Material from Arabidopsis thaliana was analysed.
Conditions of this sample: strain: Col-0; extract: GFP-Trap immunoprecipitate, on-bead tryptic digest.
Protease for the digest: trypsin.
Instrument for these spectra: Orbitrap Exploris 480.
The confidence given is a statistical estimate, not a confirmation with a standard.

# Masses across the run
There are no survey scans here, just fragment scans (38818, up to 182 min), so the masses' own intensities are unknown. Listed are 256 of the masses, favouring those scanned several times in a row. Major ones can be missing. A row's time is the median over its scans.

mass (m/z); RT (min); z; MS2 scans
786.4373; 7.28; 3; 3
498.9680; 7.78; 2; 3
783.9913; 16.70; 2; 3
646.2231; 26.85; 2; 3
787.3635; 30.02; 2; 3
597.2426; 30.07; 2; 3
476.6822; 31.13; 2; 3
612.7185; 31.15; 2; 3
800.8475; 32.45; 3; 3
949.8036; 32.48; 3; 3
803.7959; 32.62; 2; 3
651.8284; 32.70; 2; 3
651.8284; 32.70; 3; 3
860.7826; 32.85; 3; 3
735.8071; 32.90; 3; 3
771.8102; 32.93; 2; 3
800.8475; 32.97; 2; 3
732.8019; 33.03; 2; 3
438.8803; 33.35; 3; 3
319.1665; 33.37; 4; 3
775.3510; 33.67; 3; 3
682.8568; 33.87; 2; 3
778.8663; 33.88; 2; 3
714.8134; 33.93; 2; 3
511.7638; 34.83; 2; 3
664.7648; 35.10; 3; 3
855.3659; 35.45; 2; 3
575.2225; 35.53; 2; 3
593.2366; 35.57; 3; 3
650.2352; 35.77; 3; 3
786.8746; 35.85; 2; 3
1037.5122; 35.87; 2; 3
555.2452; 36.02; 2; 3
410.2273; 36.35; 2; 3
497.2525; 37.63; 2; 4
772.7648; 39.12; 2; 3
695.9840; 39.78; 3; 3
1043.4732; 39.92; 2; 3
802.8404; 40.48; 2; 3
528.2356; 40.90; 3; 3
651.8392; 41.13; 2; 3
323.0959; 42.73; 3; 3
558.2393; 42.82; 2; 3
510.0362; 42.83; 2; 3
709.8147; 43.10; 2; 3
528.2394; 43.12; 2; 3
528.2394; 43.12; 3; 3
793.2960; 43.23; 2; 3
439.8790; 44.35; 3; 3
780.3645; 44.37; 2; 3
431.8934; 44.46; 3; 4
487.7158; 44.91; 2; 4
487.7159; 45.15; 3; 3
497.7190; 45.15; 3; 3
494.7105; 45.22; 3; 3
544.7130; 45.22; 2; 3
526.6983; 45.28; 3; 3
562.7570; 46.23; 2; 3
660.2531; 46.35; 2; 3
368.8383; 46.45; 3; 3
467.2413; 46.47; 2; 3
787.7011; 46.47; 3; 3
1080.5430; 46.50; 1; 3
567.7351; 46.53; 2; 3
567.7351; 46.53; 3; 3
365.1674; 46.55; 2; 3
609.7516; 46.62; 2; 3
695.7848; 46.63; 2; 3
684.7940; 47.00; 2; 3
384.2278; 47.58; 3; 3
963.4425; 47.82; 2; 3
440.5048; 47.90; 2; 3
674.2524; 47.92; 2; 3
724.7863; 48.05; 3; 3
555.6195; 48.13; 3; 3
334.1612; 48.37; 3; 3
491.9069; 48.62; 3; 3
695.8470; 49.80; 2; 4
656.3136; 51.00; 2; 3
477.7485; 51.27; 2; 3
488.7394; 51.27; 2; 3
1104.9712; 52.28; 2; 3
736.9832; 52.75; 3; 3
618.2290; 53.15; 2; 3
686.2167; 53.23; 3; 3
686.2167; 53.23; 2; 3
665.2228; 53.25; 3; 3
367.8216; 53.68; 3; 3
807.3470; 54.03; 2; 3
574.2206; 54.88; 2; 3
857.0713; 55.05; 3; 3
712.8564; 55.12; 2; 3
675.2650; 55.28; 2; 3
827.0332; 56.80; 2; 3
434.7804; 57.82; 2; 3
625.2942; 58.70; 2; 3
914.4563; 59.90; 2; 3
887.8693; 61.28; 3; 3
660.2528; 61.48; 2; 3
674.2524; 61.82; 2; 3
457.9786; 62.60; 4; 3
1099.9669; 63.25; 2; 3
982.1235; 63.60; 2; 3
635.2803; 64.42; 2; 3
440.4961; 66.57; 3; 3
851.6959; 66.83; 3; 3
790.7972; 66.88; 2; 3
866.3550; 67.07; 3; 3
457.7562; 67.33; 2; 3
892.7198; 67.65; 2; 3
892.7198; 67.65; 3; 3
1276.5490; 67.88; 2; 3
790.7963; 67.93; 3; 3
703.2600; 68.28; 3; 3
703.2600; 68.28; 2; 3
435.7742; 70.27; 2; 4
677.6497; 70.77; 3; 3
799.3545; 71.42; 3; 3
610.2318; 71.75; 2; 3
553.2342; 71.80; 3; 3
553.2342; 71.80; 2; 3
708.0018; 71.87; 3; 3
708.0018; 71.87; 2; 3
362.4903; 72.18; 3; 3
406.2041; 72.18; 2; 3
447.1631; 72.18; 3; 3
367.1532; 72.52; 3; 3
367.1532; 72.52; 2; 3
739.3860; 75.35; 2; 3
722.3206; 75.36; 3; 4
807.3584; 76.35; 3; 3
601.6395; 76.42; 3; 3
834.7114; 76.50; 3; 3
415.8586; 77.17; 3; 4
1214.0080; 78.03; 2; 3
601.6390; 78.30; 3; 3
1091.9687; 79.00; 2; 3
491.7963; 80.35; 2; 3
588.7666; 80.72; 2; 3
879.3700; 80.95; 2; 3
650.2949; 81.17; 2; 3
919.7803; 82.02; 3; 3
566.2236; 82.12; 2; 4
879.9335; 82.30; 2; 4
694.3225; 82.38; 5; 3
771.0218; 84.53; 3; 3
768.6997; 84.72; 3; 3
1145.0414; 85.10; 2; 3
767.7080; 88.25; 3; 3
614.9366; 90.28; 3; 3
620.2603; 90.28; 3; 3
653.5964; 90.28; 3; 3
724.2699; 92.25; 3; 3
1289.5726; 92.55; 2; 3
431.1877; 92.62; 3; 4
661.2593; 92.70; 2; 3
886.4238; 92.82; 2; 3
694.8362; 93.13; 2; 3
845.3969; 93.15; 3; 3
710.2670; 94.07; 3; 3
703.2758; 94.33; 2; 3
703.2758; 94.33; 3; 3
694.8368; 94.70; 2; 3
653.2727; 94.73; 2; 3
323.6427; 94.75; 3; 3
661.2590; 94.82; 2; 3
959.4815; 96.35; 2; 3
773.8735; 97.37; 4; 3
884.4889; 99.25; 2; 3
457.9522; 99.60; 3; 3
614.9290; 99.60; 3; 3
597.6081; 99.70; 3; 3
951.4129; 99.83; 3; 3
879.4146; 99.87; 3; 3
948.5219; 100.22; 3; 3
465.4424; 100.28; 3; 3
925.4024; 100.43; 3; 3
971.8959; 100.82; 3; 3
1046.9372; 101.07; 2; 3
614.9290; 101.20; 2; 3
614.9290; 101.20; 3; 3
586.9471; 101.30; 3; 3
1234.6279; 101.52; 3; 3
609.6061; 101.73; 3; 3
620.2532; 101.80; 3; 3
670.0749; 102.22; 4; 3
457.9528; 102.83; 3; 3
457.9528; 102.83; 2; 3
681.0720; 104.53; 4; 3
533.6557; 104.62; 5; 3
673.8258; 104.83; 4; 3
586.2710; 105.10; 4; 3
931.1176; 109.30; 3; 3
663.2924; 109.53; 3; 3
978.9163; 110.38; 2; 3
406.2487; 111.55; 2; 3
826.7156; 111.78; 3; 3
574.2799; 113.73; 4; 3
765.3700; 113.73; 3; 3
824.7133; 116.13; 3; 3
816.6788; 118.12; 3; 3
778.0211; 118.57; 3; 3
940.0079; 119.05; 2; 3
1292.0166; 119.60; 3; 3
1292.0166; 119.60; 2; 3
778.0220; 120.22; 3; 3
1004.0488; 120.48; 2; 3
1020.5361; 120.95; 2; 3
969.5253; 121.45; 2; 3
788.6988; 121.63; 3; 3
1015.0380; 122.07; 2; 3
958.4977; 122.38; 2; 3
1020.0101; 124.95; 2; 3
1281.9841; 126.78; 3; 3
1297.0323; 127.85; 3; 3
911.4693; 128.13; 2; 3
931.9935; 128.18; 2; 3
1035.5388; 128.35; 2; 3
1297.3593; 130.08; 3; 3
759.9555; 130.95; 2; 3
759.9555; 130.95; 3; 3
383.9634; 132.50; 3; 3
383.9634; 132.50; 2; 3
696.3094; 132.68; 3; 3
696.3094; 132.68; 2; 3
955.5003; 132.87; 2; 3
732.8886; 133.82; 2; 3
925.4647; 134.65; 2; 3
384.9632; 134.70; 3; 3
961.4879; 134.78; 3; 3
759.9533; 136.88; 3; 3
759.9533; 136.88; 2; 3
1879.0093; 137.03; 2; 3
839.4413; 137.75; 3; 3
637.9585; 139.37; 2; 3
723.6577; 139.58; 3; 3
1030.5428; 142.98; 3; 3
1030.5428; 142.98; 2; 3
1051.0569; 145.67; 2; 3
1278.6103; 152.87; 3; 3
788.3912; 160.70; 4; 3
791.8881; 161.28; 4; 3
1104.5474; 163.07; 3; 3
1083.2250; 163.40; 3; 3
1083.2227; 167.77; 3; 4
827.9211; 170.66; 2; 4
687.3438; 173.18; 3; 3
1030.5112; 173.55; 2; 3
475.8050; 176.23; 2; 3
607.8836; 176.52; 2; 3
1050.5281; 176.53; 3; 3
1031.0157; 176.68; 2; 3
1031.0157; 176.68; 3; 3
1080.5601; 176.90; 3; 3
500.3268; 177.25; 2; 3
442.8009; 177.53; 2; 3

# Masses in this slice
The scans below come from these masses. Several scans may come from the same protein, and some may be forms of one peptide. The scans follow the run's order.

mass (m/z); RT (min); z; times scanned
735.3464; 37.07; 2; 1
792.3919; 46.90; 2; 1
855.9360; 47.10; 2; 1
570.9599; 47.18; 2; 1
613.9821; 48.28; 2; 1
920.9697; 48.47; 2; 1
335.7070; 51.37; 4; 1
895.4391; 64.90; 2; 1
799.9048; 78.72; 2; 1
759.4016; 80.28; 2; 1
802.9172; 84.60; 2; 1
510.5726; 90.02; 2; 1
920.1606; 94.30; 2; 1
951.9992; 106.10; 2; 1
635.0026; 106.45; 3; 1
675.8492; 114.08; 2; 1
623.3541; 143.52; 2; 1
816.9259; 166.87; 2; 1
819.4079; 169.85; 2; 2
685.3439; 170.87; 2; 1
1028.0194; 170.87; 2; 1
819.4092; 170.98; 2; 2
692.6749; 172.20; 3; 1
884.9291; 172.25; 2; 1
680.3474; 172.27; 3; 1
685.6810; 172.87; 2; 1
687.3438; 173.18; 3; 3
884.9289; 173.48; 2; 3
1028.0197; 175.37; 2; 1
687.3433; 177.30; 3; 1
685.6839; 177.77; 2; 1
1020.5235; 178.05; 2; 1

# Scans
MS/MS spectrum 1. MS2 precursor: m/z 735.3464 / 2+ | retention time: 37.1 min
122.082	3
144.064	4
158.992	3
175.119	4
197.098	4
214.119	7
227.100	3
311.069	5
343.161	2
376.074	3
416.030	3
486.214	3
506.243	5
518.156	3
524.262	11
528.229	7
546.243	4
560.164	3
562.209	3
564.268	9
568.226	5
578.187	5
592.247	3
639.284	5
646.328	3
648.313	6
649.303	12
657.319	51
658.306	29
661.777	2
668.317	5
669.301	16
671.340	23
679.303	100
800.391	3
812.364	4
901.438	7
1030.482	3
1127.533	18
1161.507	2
Suggested sequence: VNEPETEPSSPQR (secure, 99%)
From: ATP-dependent helicase BRM (BRM, Q6EVK6)
Fragment matches: 175.119: y1, 214.119: b2, 343.161: b3, 564.268: y10^2+, 800.391: y7, 901.438: y8, 1030.482: y9, 1127.533: y10

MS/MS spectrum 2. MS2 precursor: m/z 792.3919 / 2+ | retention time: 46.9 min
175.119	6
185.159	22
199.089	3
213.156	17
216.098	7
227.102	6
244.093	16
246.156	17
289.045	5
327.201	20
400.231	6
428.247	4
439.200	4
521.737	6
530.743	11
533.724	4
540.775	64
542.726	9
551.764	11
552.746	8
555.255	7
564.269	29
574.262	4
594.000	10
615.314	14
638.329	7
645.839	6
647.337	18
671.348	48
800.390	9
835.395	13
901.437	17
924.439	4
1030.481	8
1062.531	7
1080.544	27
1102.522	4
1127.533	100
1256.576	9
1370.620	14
Suggested sequence: LVNEPETEPSSPQR picked at isotope +1 (secure, 99%)
From: ATP-dependent helicase BRM (BRM, Q6EVK6)
Fragment matches: 175.119: y1, 216.098: internal NE-CO, 227.102: internal EP, 244.093: internal NE, 327.201: b3, 400.231: y3, 564.269: y10^2+, 671.348: y6, 800.390: y7, 901.437: y8, 1030.481: y9, 1127.533: y10, 1256.576: y11, 1370.620: y12

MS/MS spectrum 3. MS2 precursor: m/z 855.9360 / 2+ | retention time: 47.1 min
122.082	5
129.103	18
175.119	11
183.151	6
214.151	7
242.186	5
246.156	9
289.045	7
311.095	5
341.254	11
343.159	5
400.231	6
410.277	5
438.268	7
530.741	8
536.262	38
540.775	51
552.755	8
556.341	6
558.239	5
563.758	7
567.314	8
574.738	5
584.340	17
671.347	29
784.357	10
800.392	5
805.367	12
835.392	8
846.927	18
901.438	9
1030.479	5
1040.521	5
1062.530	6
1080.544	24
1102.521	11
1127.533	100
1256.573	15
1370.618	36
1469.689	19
Compared with scan 1, the neutral mass is about 241.18 Da heavier. The peaks in common include that scan's y1, y7, y8, y9 and y10. Moved by the same mass: that scan's b3 to 584.340 (b5 here).
Suggested sequence: KLVNEPETEPSSPQR (secure, 99%)
From: ATP-dependent helicase BRM (BRM, Q6EVK6)
Fragment matches: 175.119: y1, 242.186: b2, 341.254: b3, 343.159: internal VNE, 400.231: y3, 438.268: b4-NH3, 556.341: a5, 567.314: b5-NH3, 584.340: b5, 671.347: y6, 800.392: y7, 846.927: parent-H2O^2+, 901.438: y8, 1030.479: y9, 1040.521: b9, 1127.533: y10, 1256.573: y11, 1370.618: y12, 1469.689: y13

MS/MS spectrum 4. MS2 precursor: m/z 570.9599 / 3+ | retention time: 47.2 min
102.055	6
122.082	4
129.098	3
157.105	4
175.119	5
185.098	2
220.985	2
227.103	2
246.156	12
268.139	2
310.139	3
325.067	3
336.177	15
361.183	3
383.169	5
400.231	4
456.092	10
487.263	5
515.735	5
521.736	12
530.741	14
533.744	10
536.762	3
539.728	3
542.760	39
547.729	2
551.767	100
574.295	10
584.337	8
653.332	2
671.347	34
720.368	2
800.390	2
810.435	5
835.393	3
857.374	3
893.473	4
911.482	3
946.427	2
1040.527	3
Same neutral mass as scan 3, at another charge and at about the same time. Recurring here: scan 3's b5, b9, y1, y3, y6 and y7.
Suggested sequence: KLVNEPETEPSSPQR (secure, 99%)
From: ATP-dependent helicase BRM (BRM, Q6EVK6)
Fragment matches: 102.055: imm. E, 175.119: y1, 336.177: y6^2+, 400.231: y3, 487.263: y4, 574.295: y5, 584.337: b5, 653.332: y6-H2O, 671.347: y6, 800.390: y7, 810.435: b7, 893.473: b8-H2O, 911.482: b8, 1040.527: b9

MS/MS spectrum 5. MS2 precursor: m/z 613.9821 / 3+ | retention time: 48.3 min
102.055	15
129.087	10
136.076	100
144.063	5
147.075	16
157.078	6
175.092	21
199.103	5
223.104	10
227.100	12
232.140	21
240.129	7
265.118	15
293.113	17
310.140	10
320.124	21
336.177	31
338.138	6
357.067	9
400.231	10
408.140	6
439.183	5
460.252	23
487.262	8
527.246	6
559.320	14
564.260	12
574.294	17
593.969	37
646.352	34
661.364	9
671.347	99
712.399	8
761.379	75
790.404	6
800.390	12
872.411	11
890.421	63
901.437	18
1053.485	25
Suggested sequence: QKLVNEPETEPSSPQR picked at isotope +1 (probable, 90%)
From: ATP-dependent helicase BRM (BRM, Q6EVK6)
Fragment matches: 102.055: imm. E, 336.177: y6^2+, 400.231: y3, 487.262: y4, 574.294: y5, 671.347: y6, 712.399: b6, 800.390: y7, 901.437: y8

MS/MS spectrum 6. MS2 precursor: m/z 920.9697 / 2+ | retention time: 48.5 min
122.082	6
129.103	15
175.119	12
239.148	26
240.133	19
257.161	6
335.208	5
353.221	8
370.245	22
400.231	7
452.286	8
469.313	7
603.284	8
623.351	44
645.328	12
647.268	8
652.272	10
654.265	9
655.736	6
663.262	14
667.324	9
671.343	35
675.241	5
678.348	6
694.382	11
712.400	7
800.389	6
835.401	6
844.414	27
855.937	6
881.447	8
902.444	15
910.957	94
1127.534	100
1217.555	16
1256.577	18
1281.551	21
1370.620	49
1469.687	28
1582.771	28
Suggested sequence: QKLVNEPETEPSSPQR picked at isotope +2 (secure, 99%)
From: ATP-dependent helicase BRM (BRM, Q6EVK6)
Fragment matches: 175.119: y1, 239.148: b2-H2O, 240.133: b2-NH3, 257.161: b2, 353.221: b3-NH3, 370.245: b3, 400.231: y3, 452.286: b4-NH3, 469.313: b4, 671.343: y6, 694.382: b6-H2O, 712.400: b6, 800.389: y7, 855.937: y15^2+, 910.957: parent-H2O^2+, 1127.534: y10, 1256.577: y11, 1370.620: y12, 1469.687: y13, 1582.771: y14

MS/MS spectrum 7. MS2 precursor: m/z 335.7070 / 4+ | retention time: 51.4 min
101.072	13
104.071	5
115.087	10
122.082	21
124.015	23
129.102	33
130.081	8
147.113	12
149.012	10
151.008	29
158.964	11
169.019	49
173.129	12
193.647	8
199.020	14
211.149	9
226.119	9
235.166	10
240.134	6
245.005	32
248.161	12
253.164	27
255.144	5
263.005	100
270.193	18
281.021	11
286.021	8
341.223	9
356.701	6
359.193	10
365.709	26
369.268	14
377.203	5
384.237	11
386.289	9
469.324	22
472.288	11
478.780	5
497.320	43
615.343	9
Suggested sequence: IRVQIPQKETK (secure, 99%)
From: ATP-dependent helicase BRM (BRM, Q6EVK6)
Fragment matches: 101.072: imm. Q, 129.102: y1-H2O, 147.113: y1, 248.161: y2, 253.164: b2-NH3, 270.193: b2, 356.701: y6-H2O^2+, 359.193: y3-H2O, 365.709: y6^2+, 377.203: y3, 384.237: internal RVQ, 469.324: a4, 497.320: b4, 615.343: y5-H2O

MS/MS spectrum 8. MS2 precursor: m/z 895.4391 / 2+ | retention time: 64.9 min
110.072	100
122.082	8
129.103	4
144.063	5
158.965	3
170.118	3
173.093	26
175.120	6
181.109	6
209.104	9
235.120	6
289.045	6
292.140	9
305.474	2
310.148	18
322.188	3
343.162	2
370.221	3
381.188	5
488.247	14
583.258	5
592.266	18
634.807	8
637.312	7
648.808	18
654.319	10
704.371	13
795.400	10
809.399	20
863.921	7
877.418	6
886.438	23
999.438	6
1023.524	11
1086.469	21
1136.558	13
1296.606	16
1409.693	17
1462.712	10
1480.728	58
Suggested sequence: LGGTTSHTDESPILAHPG (secure, 99%)
From: ATP-dependent helicase BRM (BRM, Q6EVK6)
Fragment matches: 110.072: imm. H, 173.093: y2, 181.109: internal AH-CO, 209.104: internal AH, 235.120: internal HP, 292.140: y3-H2O, 310.148: y3, 322.188: internal LAH, 381.188: y4, 583.258: b12-H2O^2+, 592.266: b12^2+, 637.312: y12^2+, 648.808: b13^2+, 654.319: b7, 809.399: b16^2+, 886.438: parent-H2O^2+, 999.438: b10, 1086.469: b11, 1136.558: y11, 1296.606: b13, 1409.693: b14, 1462.712: b15-H2O, 1480.728: b15

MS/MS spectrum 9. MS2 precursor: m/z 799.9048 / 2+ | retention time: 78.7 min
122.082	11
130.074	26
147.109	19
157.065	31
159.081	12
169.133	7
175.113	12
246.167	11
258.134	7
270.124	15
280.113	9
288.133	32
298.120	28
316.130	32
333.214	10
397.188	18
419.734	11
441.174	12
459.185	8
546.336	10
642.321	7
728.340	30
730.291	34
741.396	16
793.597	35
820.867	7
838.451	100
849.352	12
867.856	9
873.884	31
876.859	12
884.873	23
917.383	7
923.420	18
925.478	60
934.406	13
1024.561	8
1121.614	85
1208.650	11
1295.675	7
Suggested sequence: TGGSSSPVSPPPAMIGR picked at isotope +1 (probable, 90%)
From: ATP-dependent helicase BRM (BRM, Q6EVK6)
Fragment matches: 397.188: internal PPAM, 419.734: y8^2+, 459.185: b6-H2O, 741.396: y7, 838.451: y8, 925.478: y9, 1024.561: y10, 1121.614: y11, 1208.650: y12, 1295.675: y13

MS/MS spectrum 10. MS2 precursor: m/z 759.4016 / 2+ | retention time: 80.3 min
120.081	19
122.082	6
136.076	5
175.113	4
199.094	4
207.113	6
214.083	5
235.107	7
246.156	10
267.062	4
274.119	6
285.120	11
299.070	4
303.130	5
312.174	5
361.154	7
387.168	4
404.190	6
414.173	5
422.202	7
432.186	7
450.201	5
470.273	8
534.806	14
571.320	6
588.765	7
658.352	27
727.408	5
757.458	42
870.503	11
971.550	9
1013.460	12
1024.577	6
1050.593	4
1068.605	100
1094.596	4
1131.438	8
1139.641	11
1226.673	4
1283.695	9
Suggested sequence: FSGSAPTLVSTPTPR (secure, 99%)
From: ATP-dependent helicase BRM (BRM, Q6EVK6)
Fragment matches: 120.081: imm. F, 207.113: a2, 235.107: b2, 274.119: b3-H2O, 303.130: internal SGSA, 361.154: b4-H2O, 422.202: a5, 432.186: b5-H2O, 450.201: b5, 470.273: y4, 534.806: y10^2+, 571.320: y5, 658.352: y6, 870.503: y8, 971.550: y9, 1050.593: y10-H2O, 1068.605: y10, 1139.641: y11, 1226.673: y12, 1283.695: y13

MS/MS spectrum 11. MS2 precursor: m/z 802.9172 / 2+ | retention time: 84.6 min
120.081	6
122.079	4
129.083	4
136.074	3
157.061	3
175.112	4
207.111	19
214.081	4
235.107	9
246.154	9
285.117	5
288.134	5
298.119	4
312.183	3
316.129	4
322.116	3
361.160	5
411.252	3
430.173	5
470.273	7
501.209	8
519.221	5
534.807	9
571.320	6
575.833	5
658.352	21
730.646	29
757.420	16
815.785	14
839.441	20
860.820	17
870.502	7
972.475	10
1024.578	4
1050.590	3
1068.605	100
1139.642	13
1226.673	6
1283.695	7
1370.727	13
Compared with scan 10, the neutral mass is about 87.03 Da heavier. The peaks in common include scan 10's y5, y6, y8, y10, y10^2+, y11, y12 and y13.
Suggested sequence: SFSGSAPTLVSTPTPR (secure, 99%)
From: ATP-dependent helicase BRM (BRM, Q6EVK6)
Fragment matches: 120.081: imm. F, 207.111: a2, 235.107: b2, 470.273: y4, 519.221: b6-H2O, 534.807: y10^2+, 571.320: y5, 658.352: y6, 757.420: y7, 870.502: y8, 1050.590: y10-H2O, 1068.605: y10, 1139.642: y11, 1226.673: y12, 1283.695: y13, 1370.727: y14

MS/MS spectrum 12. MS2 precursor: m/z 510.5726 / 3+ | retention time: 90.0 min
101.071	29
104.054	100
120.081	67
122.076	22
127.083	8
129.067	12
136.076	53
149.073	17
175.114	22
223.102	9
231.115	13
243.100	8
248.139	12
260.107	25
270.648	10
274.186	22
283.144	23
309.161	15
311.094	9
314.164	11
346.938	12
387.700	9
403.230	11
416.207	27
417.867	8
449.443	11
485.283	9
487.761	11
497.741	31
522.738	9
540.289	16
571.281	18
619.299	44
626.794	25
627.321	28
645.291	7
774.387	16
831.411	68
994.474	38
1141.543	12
Suggested sequence: GAMQFYGFSHEVR picked at isotope +1 (secure, 99%)
From: ATP-dependent helicase BRM (BRM, Q6EVK6)
Fragment matches: 101.071: a2, 104.054: imm. M, 120.081: imm. F, 129.067: b2, 136.076: imm. Y, 260.107: b3, 270.648: y4^2+, 274.186: y2, 314.164: y5^2+, 387.700: y6^2+, 403.230: y3, 416.207: y7^2+, 497.741: y8^2+, 540.289: y4, 571.281: y9^2+, 626.794: y10-NH3^2+, 627.321: y5, 774.387: y6, 831.411: y7, 994.474: y8, 1141.543: y9

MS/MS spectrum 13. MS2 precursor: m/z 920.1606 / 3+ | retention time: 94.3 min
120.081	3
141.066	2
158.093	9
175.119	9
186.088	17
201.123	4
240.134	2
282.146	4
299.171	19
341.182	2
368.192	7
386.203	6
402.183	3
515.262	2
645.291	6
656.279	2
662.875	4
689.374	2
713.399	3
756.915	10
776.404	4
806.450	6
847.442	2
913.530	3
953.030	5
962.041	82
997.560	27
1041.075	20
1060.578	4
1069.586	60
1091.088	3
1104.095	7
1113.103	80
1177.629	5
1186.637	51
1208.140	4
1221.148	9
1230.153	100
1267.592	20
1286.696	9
Suggested sequence: NALSFSGSAPTLVSTPTPRGAGISQGKR picked at isotope +1 (secure, 99%)
From: ATP-dependent helicase BRM (BRM, Q6EVK6)
Fragment matches: 120.081: imm. F, 158.093: a2, 175.119: y1, 186.088: b2, 201.123: internal LS, 282.146: b3-NH3, 299.171: b3, 368.192: b4-H2O, 386.203: b4, 515.262: b5-H2O, 662.875: y13^2+, 713.399: y14^2+, 756.915: y15^2+, 806.450: y16^2+, 953.030: y19-H2O^2+, 962.041: y19^2+, 997.560: y20^2+, 1041.075: y21^2+, 1060.578: y22-H2O^2+, 1069.586: y22^2+, 1104.095: y23-H2O^2+, 1113.103: y23^2+, 1177.629: y24-H2O^2+, 1186.637: y24^2+, 1221.148: y25-H2O^2+, 1230.153: y25^2+, 1286.696: y26^2+

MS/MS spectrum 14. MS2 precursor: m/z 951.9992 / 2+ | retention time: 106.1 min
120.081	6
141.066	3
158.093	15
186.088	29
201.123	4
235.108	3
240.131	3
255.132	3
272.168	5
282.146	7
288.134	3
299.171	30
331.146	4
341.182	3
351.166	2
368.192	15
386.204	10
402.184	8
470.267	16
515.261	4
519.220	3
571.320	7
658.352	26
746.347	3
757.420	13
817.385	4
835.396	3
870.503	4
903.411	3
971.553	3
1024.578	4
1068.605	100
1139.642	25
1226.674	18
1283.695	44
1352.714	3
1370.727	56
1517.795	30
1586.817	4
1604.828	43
Against scan 11, this peptide measures about 298.16 Da heavier. Shared peaks include scan 11's y6, y7, y8, y10, y11, y12, y13 and y14.
Suggested sequence: NALSFSGSAPTLVSTPTPR (secure, 99%)
From: ATP-dependent helicase BRM (BRM, Q6EVK6)
Fragment matches: 120.081: imm. F, 158.093: a2, 186.088: b2, 201.123: internal LS, 235.108: internal SF, 272.168: y2, 282.146: b3-NH3, 299.171: b3, 368.192: b4-H2O, 386.204: b4, 515.261: b5-H2O, 571.320: y5, 658.352: y6, 746.347: b8-H2O, 757.420: y7, 817.385: b9-H2O, 835.396: b9, 870.503: y8, 971.553: y9, 1068.605: y10, 1139.642: y11, 1226.674: y12, 1283.695: y13, 1352.714: y14-H2O, 1370.727: y14, 1517.795: y15, 1586.817: y16-H2O, 1604.828: y16

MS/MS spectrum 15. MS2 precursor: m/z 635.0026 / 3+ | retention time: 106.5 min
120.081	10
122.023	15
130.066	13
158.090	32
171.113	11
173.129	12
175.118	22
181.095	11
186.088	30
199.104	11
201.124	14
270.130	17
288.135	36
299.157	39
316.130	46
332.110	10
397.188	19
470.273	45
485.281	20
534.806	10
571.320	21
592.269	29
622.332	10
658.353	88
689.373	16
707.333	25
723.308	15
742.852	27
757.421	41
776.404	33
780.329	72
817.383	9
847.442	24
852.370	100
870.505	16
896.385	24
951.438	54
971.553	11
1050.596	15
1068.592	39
The same neutral mass as scan 14, at another charge and at about the same time. Recurring here: that scan's b2, y5, y6, y7, y8 and y9.
Suggested sequence: NALSFSGSAPTLVSTPTPR (secure, 99%)
From: ATP-dependent helicase BRM (BRM, Q6EVK6)
Fragment matches: 120.081: imm. F, 158.090: a2, 175.118: y1, 186.088: b2, 470.273: y4, 534.806: y10^2+, 571.320: y5, 658.353: y6, 757.421: y7, 817.383: b9-H2O, 870.505: y8, 971.553: y9, 1050.596: y10-H2O

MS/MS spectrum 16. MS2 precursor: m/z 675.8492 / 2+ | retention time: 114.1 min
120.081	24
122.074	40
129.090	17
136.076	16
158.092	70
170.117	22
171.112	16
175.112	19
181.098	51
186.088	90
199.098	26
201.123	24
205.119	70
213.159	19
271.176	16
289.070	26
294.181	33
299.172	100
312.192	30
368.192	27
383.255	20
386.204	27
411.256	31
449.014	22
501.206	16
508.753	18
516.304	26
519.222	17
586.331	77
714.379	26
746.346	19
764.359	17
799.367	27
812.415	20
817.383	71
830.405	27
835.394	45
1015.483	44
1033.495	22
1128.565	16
Against scan 14, the neutral mass is about 552.30 Da lighter. The peaks in common include that scan's b2, b3, b4 and b9. Shifted by that mass: scan 14's y7 to 205.119 (y2 here), y10 to 516.304 (y5 here).
Suggested sequence: NALSFSGSAPTLVS (secure, 99%)
From: ATP-dependent helicase BRM (BRM, Q6EVK6)
Fragment matches: 120.081: imm. F, 158.092: a2, 186.088: b2, 201.123: internal LS, 205.119: y2, 213.159: internal LV, 271.176: a3, 294.181: internal PTL-H2O, 299.172: b3, 312.192: internal PTL, 368.192: b4-H2O, 386.204: b4, 516.304: y5, 746.346: b8-H2O, 764.359: b8, 817.383: b9-H2O, 835.394: b9, 1015.483: b11-H2O, 1033.495: b11, 1128.565: b12-H2O

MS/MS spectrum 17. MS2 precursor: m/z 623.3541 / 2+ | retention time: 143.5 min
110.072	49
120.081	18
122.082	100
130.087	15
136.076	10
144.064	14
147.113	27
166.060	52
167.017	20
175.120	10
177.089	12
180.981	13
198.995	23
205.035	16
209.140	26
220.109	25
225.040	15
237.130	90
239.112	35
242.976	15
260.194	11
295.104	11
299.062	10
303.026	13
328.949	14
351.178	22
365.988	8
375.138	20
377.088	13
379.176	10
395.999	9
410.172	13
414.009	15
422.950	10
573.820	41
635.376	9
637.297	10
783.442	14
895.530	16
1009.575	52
Suggested sequence: VHNLFFDLLK (secure, 99%)
From: ATP-dependent helicase BRM (BRM, Q6EVK6)
Fragment matches: 110.072: imm. H, 120.081: imm. F, 130.087: y1-NH3, 147.113: y1, 209.140: a2, 260.194: y2, 351.178: b3, 410.172: internal FFD, 573.820: y9^2+, 635.376: y5, 895.530: y7, 1009.575: y8

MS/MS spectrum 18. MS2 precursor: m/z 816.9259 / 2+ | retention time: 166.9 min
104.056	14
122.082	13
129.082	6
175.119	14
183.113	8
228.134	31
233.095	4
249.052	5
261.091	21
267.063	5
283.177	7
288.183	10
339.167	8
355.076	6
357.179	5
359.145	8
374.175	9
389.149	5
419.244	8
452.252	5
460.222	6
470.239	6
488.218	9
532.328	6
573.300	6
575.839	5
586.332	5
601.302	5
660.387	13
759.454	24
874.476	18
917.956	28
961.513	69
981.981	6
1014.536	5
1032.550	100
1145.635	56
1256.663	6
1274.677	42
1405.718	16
Suggested sequence: AGVMELASDVQLMLR (secure, 99%)
From: ATP-dependent helicase BRM (BRM, Q6EVK6)
Fragment matches: 175.119: y1, 228.134: b3, 233.095: internal ME-CO, 261.091: internal ME, 374.175: internal MEL, 419.244: y3, 460.222: a5, 488.218: b5, 532.328: y4, 601.302: b6, 660.387: y5, 759.454: y6, 874.476: y7, 961.513: y8, 1014.536: y9-H2O, 1032.550: y9, 1145.635: y10, 1256.663: y11-H2O, 1274.677: y11, 1405.718: y12

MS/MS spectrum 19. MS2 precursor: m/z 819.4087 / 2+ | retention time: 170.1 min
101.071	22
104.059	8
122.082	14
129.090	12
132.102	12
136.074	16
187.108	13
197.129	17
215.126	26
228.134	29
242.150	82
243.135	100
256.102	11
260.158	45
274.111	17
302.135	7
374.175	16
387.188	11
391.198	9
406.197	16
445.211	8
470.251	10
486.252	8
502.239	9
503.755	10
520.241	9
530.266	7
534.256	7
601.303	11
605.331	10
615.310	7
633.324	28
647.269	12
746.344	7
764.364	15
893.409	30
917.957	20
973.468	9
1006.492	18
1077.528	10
Suggested sequence: LEYAGVMELASDVQL (secure, 99%)
From: ATP-dependent helicase BRM (BRM, Q6EVK6)
Fragment matches: 101.071: imm. Q, 132.102: y1, 136.074: imm. Y, 228.134: internal VQ, 242.150: y2-H2O, 243.135: b2, 260.158: y2, 302.135: internal SDV, 374.175: internal MEL, 387.188: internal LASD, 391.198: internal YAGV, 406.197: b3, 445.211: internal MELA, 534.256: b5, 605.331: a6, 615.310: b6-H2O, 633.324: b6, 764.364: b7, 893.409: b8, 1006.492: b9, 1077.528: b10

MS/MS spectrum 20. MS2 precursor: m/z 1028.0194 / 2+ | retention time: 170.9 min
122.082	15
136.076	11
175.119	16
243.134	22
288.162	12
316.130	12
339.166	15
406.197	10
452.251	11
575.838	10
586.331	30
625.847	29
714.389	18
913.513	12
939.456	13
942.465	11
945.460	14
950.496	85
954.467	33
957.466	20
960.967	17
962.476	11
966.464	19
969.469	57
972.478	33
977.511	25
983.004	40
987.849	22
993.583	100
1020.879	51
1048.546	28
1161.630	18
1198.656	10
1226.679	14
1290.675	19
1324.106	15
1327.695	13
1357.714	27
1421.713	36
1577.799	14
Suggested sequence: LEYAGVMELASDVQLM(ox)LR picked at isotope +1 (secure, 99%)
From: ATP-dependent helicase BRM (BRM, Q6EVK6)
Fragment matches: 136.076: imm. Y, 175.119: y1, 243.134: b2, 406.197: b3, 913.513: y8-CH4SO, 977.511: y8, 1048.546: y9, 1161.630: y10, 1226.679: y11-CH4SO, 1290.675: y11, 1357.714: y12-CH4SO, 1421.713: y12, 1577.799: y14

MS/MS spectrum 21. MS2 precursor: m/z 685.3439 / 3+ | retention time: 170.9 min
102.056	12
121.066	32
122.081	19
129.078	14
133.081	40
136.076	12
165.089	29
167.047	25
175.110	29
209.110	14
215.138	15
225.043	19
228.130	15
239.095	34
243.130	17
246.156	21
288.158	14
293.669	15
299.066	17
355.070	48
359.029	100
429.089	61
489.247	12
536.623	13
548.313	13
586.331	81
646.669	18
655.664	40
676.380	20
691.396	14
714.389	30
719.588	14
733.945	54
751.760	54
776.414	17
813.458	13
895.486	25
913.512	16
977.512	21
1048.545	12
Relative to scan 19, this peptide measures about 416.21 Da heavier. The peaks in common include scan 19's b2. Shifted by that mass: scan 19's y1 to 548.313 (y4 here), y2 to 676.380 (y5 here).
Suggested sequence: LEYAGVMELASDVQLM(ox)LR (uncertain, 60%)
From: ATP-dependent helicase BRM (BRM, Q6EVK6), if the peptide is right
Fragment matches: 102.056: imm. E, 136.076: imm. Y, 215.138: a2, 243.130: b2, 548.313: y4, 676.380: y5, 913.512: y8-CH4SO, 977.512: y8, 1048.545: y9

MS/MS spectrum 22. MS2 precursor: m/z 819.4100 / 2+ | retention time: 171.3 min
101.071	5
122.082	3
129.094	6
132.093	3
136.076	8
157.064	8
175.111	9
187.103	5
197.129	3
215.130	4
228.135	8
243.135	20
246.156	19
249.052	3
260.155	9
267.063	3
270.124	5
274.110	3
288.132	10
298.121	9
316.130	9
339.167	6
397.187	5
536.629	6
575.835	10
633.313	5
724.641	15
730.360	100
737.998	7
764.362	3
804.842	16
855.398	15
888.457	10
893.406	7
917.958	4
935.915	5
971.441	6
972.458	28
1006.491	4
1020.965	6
Same precursor as scan 19. Shared peaks include that scan's b2, b7, b8 and b9.
Suggested sequence: LEYAGVMELASDVQL (probable, 85%)
From: ATP-dependent helicase BRM (BRM, Q6EVK6)
Fragment matches: 101.071: imm. Q, 136.076: imm. Y, 243.135: b2, 764.362: b7, 893.406: b8, 1006.491: b9

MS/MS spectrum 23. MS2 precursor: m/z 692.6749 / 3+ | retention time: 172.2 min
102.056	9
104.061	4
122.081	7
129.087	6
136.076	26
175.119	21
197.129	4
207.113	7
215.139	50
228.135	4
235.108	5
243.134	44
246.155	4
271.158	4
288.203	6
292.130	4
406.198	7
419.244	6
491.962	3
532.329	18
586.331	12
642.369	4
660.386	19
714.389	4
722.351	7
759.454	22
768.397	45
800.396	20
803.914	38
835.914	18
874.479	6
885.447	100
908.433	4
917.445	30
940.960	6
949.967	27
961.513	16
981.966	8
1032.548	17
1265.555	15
Against scan 18, the neutral mass is about 443.17 Da heavier. Shared peaks include scan 18's y1, y3, y4, y5, y6, y7, y8 and y9.
Suggested sequence: LEYAGVM(ox)ELASDVQLMLR, carrying a sodium ion in place of a proton (+21.982 Da) at an undetermined site (probable, 90%)
From: ATP-dependent helicase BRM (BRM, Q6EVK6)
Fragment matches: 102.056: imm. E, 136.076: imm. Y, 175.119: y1, 207.113: internal YA-CO, 215.139: a2, 228.135: internal VQ, 235.108: internal YA, 243.134: b2, 288.203: y2, 292.130: internal YAG, 406.198: b3, 419.244: y3, 532.329: y4, 660.386: y5, 722.351: y12^2+, 759.454: y6, 768.397: y14-CH4SO^2+, 800.396: y14^2+, 803.914: y15-CH4SO^2+, 835.914: y15^2+, 874.479: y7, 885.447: y16-CH4SO^2+, 908.433: y16-H2O^2+, 917.445: y16^2+, 949.967: y17-CH4SO^2+, 961.513: y8, 981.966: y17^2+, 1032.548: y9

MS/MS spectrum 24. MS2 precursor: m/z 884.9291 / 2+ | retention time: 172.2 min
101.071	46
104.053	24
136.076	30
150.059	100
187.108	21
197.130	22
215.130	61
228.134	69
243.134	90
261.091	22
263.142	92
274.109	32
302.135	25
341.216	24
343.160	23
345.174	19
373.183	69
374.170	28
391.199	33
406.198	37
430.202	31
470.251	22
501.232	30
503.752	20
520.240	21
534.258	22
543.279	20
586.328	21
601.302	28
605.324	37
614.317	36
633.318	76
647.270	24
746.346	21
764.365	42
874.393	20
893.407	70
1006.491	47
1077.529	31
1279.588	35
Against scan 22, this peptide measures about 131.04 Da heavier. Shared peaks include scan 22's b2, b7, b8 and b9.
Suggested sequence: LEYAGVMELASDVQLM (secure, 99%)
From: ATP-dependent helicase BRM (BRM, Q6EVK6)
Fragment matches: 101.071: imm. Q, 104.053: imm. M, 136.076: imm. Y, 150.059: y1, 228.134: internal VQ, 243.134: b2, 261.091: internal ME, 263.142: y2, 302.135: internal SDV, 341.216: internal VQL, 343.160: internal DVQ, 374.170: y3-NH3, 391.199: y3, 406.198: b3, 534.258: b5, 764.365: b7, 893.407: b8, 1006.491: b9, 1077.529: b10, 1279.588: b12

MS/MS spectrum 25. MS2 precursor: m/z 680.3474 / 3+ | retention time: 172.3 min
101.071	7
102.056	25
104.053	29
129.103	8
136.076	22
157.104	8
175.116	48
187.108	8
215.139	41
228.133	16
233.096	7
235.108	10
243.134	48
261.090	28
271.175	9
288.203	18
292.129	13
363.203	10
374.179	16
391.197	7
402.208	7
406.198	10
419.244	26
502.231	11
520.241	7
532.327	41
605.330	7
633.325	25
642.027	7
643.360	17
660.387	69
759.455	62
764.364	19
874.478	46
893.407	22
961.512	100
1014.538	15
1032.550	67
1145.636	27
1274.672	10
Suggested sequence: LEYAGVMELASDVQLMLR picked at isotope +1 (probable, 90%)
From: ATP-dependent helicase BRM (BRM, Q6EVK6)
Fragment matches: 101.071: imm. Q, 102.056: imm. E, 104.053: imm. M, 136.076: imm. Y, 215.139: a2, 228.133: internal VQ, 233.096: internal ME-CO, 235.108: internal YA, 243.134: b2, 261.090: internal ME, 271.175: y2-NH3, 288.203: y2, 292.129: internal YAG, 391.197: internal YAGV, 406.198: b3, 419.244: y3, 532.327: y4, 605.330: a6, 633.325: b6, 643.360: y5-NH3, 660.387: y5, 759.455: y6, 764.364: b7, 874.478: y7, 893.407: b8, 961.512: y8, 1014.538: y9-H2O, 1032.550: y9, 1145.636: y10, 1274.672: y11

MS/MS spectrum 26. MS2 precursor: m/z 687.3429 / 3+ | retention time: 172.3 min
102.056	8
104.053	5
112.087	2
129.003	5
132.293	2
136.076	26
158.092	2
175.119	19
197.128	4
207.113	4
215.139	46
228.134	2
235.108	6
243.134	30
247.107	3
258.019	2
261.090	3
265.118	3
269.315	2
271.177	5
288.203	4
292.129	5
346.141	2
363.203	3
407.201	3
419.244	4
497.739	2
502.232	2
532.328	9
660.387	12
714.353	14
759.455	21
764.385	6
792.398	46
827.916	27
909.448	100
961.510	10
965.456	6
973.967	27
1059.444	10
Relative to scan 23, the neutral mass is about 16.00 Da lighter. Shared peaks include scan 23's b2, y1, y2, y3, y4, y5, y6 and y8. Moved by the same mass, divided by the ion's charge: that scan's y12^2+ to 714.353, y14^2+ to 792.398, y15^2+ to 827.916, y16^2+ to 909.448, y17^2+ to 973.967.
Suggested sequence: LEYAGVMELASDVQLMLR, carrying a sodium ion in place of a proton (+21.982 Da) at an undetermined site (probable, 90%)
From: ATP-dependent helicase BRM (BRM, Q6EVK6)
Fragment matches: 102.056: imm. E, 104.053: imm. M, 112.087: imm. R-NH3, 136.076: imm. Y, 158.092: y1-NH3, 175.119: y1, 207.113: internal YA-CO, 215.139: a2, 228.134: internal VQ, 235.108: internal YA, 243.134: b2, 247.107: internal E(na)L-H2O, 265.118: internal E(na)L, 271.177: y2-NH3, 288.203: y2, 292.129: internal YAG, 419.244: y3, 532.328: y4, 660.387: y5, 714.353: y12^2+, 759.455: y6, 792.398: y14^2+, 827.916: y15^2+, 909.448: y16^2+, 961.510: y8, 965.456: y17-NH3^2+, 973.967: y17^2+

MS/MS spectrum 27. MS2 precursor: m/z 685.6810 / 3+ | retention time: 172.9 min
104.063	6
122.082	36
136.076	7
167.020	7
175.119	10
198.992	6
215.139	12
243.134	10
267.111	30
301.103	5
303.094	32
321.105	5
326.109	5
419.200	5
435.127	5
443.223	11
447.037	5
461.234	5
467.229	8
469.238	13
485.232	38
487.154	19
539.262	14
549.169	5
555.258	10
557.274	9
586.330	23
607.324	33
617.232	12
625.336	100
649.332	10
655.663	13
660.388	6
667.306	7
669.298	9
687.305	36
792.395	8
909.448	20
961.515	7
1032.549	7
Suggested sequence: LEYAGVM(ox)ELASDVQLMLR picked at isotope +1 (favoured, 70%)
From: ATP-dependent helicase BRM (BRM, Q6EVK6), if the peptide is right
Fragment matches: 136.076: imm. Y, 175.119: y1, 215.139: a2, 243.134: b2, 660.388: y5, 961.515: y8, 1032.549: y9

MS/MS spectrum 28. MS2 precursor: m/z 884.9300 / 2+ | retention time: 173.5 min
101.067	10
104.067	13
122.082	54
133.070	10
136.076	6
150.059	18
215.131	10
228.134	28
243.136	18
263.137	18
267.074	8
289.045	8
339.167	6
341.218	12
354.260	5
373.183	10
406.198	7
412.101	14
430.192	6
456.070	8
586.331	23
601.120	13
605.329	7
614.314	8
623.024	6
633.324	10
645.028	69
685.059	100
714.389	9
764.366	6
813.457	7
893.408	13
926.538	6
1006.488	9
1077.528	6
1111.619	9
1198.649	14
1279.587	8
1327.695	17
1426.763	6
Same precursor as scan 24. Shared peaks include that scan's b2, b3, b7, b8, b9, b10, b12 and y1.
Suggested sequence: LEYAGVMELASDVQLM (secure, 99%)
From: ATP-dependent helicase BRM (BRM, Q6EVK6)
Fragment matches: 136.076: imm. Y, 150.059: y1, 243.136: b2, 406.198: b3, 605.329: a6, 633.324: b6, 764.366: b7, 893.408: b8, 1006.488: b9, 1077.528: b10, 1279.587: b12

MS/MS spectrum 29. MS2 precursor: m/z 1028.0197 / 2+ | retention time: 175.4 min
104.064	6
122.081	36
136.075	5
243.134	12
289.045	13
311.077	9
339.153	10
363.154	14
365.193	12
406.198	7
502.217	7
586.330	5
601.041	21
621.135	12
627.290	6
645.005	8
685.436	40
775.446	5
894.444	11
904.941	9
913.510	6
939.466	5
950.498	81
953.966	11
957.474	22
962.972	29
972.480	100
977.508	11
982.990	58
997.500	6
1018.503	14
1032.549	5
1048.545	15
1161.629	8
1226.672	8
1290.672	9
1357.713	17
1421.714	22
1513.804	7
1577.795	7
Suggested sequence: LEYAGVMELASDVQLM(ox)LR picked at isotope +1 (secure, 99%)
From: ATP-dependent helicase BRM (BRM, Q6EVK6)
Fragment matches: 136.075: imm. Y, 243.134: b2, 406.198: b3, 775.446: y6, 913.510: y8-CH4SO, 977.508: y8, 1018.503: parent-H2O^2+, 1048.545: y9, 1161.629: y10, 1226.672: y11-CH4SO, 1290.672: y11, 1357.713: y12-CH4SO, 1421.714: y12, 1513.804: y14-CH4SO, 1577.795: y14

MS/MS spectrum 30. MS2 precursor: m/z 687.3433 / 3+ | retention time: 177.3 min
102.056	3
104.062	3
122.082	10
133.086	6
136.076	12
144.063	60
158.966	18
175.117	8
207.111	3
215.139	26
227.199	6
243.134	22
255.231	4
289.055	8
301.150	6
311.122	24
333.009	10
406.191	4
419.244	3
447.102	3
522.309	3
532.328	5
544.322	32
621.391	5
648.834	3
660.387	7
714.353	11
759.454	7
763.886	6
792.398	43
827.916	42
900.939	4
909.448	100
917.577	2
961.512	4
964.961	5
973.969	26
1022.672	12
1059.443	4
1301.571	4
Same precursor as scan 26, but 5 min later. Shared peaks include scan 26's y5, y6, y8, y12^2+, y14^2+, y15^2+, y16^2+ and y17^2+.
Suggested sequence: LEYAGVMELASDVQLMLR and a sodium ion in place of a proton (+21.982 Da), position not fixed by the fragments (probable, 90%)
From: ATP-dependent helicase BRM (BRM, Q6EVK6)
Fragment matches: 102.056: imm. E, 136.076: imm. Y, 175.117: y1, 215.139: a2, 243.134: b2, 419.244: y3, 532.328: y4, 648.834: y11^2+, 660.387: y5, 714.353: y12^2+, 759.454: y6, 763.886: y13^2+, 792.398: y14^2+, 827.916: y15^2+, 900.939: y16-NH3^2+, 909.448: y16^2+, 961.512: y8, 964.961: y17-H2O^2+, 973.969: y17^2+, 1301.571: b12

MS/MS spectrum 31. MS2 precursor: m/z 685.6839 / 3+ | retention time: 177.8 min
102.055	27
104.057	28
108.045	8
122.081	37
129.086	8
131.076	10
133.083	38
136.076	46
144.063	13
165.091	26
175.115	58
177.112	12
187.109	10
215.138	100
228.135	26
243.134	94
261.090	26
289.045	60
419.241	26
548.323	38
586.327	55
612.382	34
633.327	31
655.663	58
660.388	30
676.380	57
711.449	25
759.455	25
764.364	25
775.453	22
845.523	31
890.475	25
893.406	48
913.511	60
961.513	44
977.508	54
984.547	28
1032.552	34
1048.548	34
Suggested sequence: LEYAGVMELASDVQLM(ox)LR picked at isotope +1 (secure, 99%)
From: ATP-dependent helicase BRM (BRM, Q6EVK6)
Fragment matches: 102.055: imm. E, 136.076: imm. Y, 215.138: a2, 228.135: internal VQ, 243.134: b2, 261.090: internal ME, 548.323: y4, 612.382: y5-CH4SO, 633.327: b6, 676.380: y5, 711.449: y6-CH4SO, 764.364: b7, 775.453: y6, 890.475: y7, 893.406: b8, 913.511: y8-CH4SO, 977.508: y8, 984.547: y9-CH4SO, 1048.548: y9

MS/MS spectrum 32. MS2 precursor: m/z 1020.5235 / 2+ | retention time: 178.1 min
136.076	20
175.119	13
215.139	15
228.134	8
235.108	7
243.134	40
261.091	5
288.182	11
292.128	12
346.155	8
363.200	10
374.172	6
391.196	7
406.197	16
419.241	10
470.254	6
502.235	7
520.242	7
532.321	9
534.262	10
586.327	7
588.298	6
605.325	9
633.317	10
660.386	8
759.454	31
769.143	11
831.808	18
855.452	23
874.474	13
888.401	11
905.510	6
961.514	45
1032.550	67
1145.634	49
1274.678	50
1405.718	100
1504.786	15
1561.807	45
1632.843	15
Suggested sequence: LEYAGVMELASDVQLMLR picked at isotope +2 (secure, 99%)
From: ATP-dependent helicase BRM (BRM, Q6EVK6)
Fragment matches: 136.076: imm. Y, 175.119: y1, 215.139: a2, 228.134: internal VQ, 235.108: internal YA, 243.134: b2, 261.091: internal ME, 292.128: internal YAG, 374.172: internal MEL, 391.196: internal YAGV, 406.197: b3, 419.241: y3, 660.386: y5, 759.454: y6, 874.474: y7, 961.514: y8, 1032.550: y9, 1145.634: y10, 1274.678: y11, 1405.718: y12, 1504.786: y13, 1561.807: y14, 1632.843: y15

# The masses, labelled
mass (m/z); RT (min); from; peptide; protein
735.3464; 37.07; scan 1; VNEPETEPSSPQR; BRM
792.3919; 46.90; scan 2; LVNEPETEPSSPQR picked at isotope +1; BRM
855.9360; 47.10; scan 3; KLVNEPETEPSSPQR; BRM
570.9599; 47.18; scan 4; KLVNEPETEPSSPQR; BRM
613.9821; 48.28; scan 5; QKLVNEPETEPSSPQR picked at isotope +1; BRM
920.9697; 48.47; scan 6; QKLVNEPETEPSSPQR picked at isotope +2; BRM
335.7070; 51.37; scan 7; IRVQIPQKETK; BRM
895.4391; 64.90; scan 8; LGGTTSHTDESPILAHPG; BRM
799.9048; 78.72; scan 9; TGGSSSPVSPPPAMIGR picked at isotope +1; BRM
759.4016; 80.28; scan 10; FSGSAPTLVSTPTPR; BRM
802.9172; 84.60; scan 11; SFSGSAPTLVSTPTPR; BRM
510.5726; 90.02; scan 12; GAMQFYGFSHEVR picked at isotope +1; BRM
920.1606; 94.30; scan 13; NALSFSGSAPTLVSTPTPRGAGISQGKR picked at isotope +1; BRM
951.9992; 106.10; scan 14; NALSFSGSAPTLVSTPTPR; BRM
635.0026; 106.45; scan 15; NALSFSGSAPTLVSTPTPR; BRM
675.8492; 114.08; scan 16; NALSFSGSAPTLVS; BRM
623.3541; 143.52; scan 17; VHNLFFDLLK; BRM
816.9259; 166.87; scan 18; AGVMELASDVQLMLR; BRM
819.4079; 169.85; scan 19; LEYAGVMELASDVQL; BRM
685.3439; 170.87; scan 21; LEYAGVMELASDVQLM(ox)LR (uncertain); BRM, if the peptide is right
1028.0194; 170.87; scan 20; LEYAGVMELASDVQLM(ox)LR picked at isotope +1; BRM
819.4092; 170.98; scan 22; LEYAGVMELASDVQL; BRM
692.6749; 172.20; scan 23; LEYAGVM(ox)ELASDVQLMLR with a sodium ion in place of a proton (+21.982 Da) (unlocalised); BRM
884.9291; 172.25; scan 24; LEYAGVMELASDVQLM; BRM
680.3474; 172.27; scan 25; LEYAGVMELASDVQLMLR picked at isotope +1; BRM
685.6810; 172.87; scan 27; LEYAGVM(ox)ELASDVQLMLR picked at isotope +1 (uncertain); BRM, if the peptide is right
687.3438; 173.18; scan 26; LEYAGVMELASDVQLMLR, carrying a sodium ion in place of a proton (+21.982 Da) at an undetermined site; BRM
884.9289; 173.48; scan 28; LEYAGVMELASDVQLM; BRM
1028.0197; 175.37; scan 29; LEYAGVMELASDVQLM(ox)LR picked at isotope +1; BRM
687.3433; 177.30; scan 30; LEYAGVMELASDVQLMLR with a sodium ion in place of a proton (+21.982 Da); the site is not settled; BRM
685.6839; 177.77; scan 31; LEYAGVMELASDVQLM(ox)LR picked at isotope +1; BRM
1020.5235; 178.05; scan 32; LEYAGVMELASDVQLMLR picked at isotope +2; BRM

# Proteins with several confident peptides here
- Scans 1, 2, 3, 4, 5, 6, 7, 8, 9, 10, 11, 12, 13, 14, 15, 16, 17, 18, 19, 20, 22, 23, 24, 25, 26, 28, 29, 30, 31 and 32: 18 peptides of ATP-dependent helicase BRM (BRM, Q6EVK6). These scans cover residues 1958-1988, 1994-2003, 2016-2059, 2068-2096 and 2117-2133 of its 2193 residues. Scans 21 and 27 may belong here too.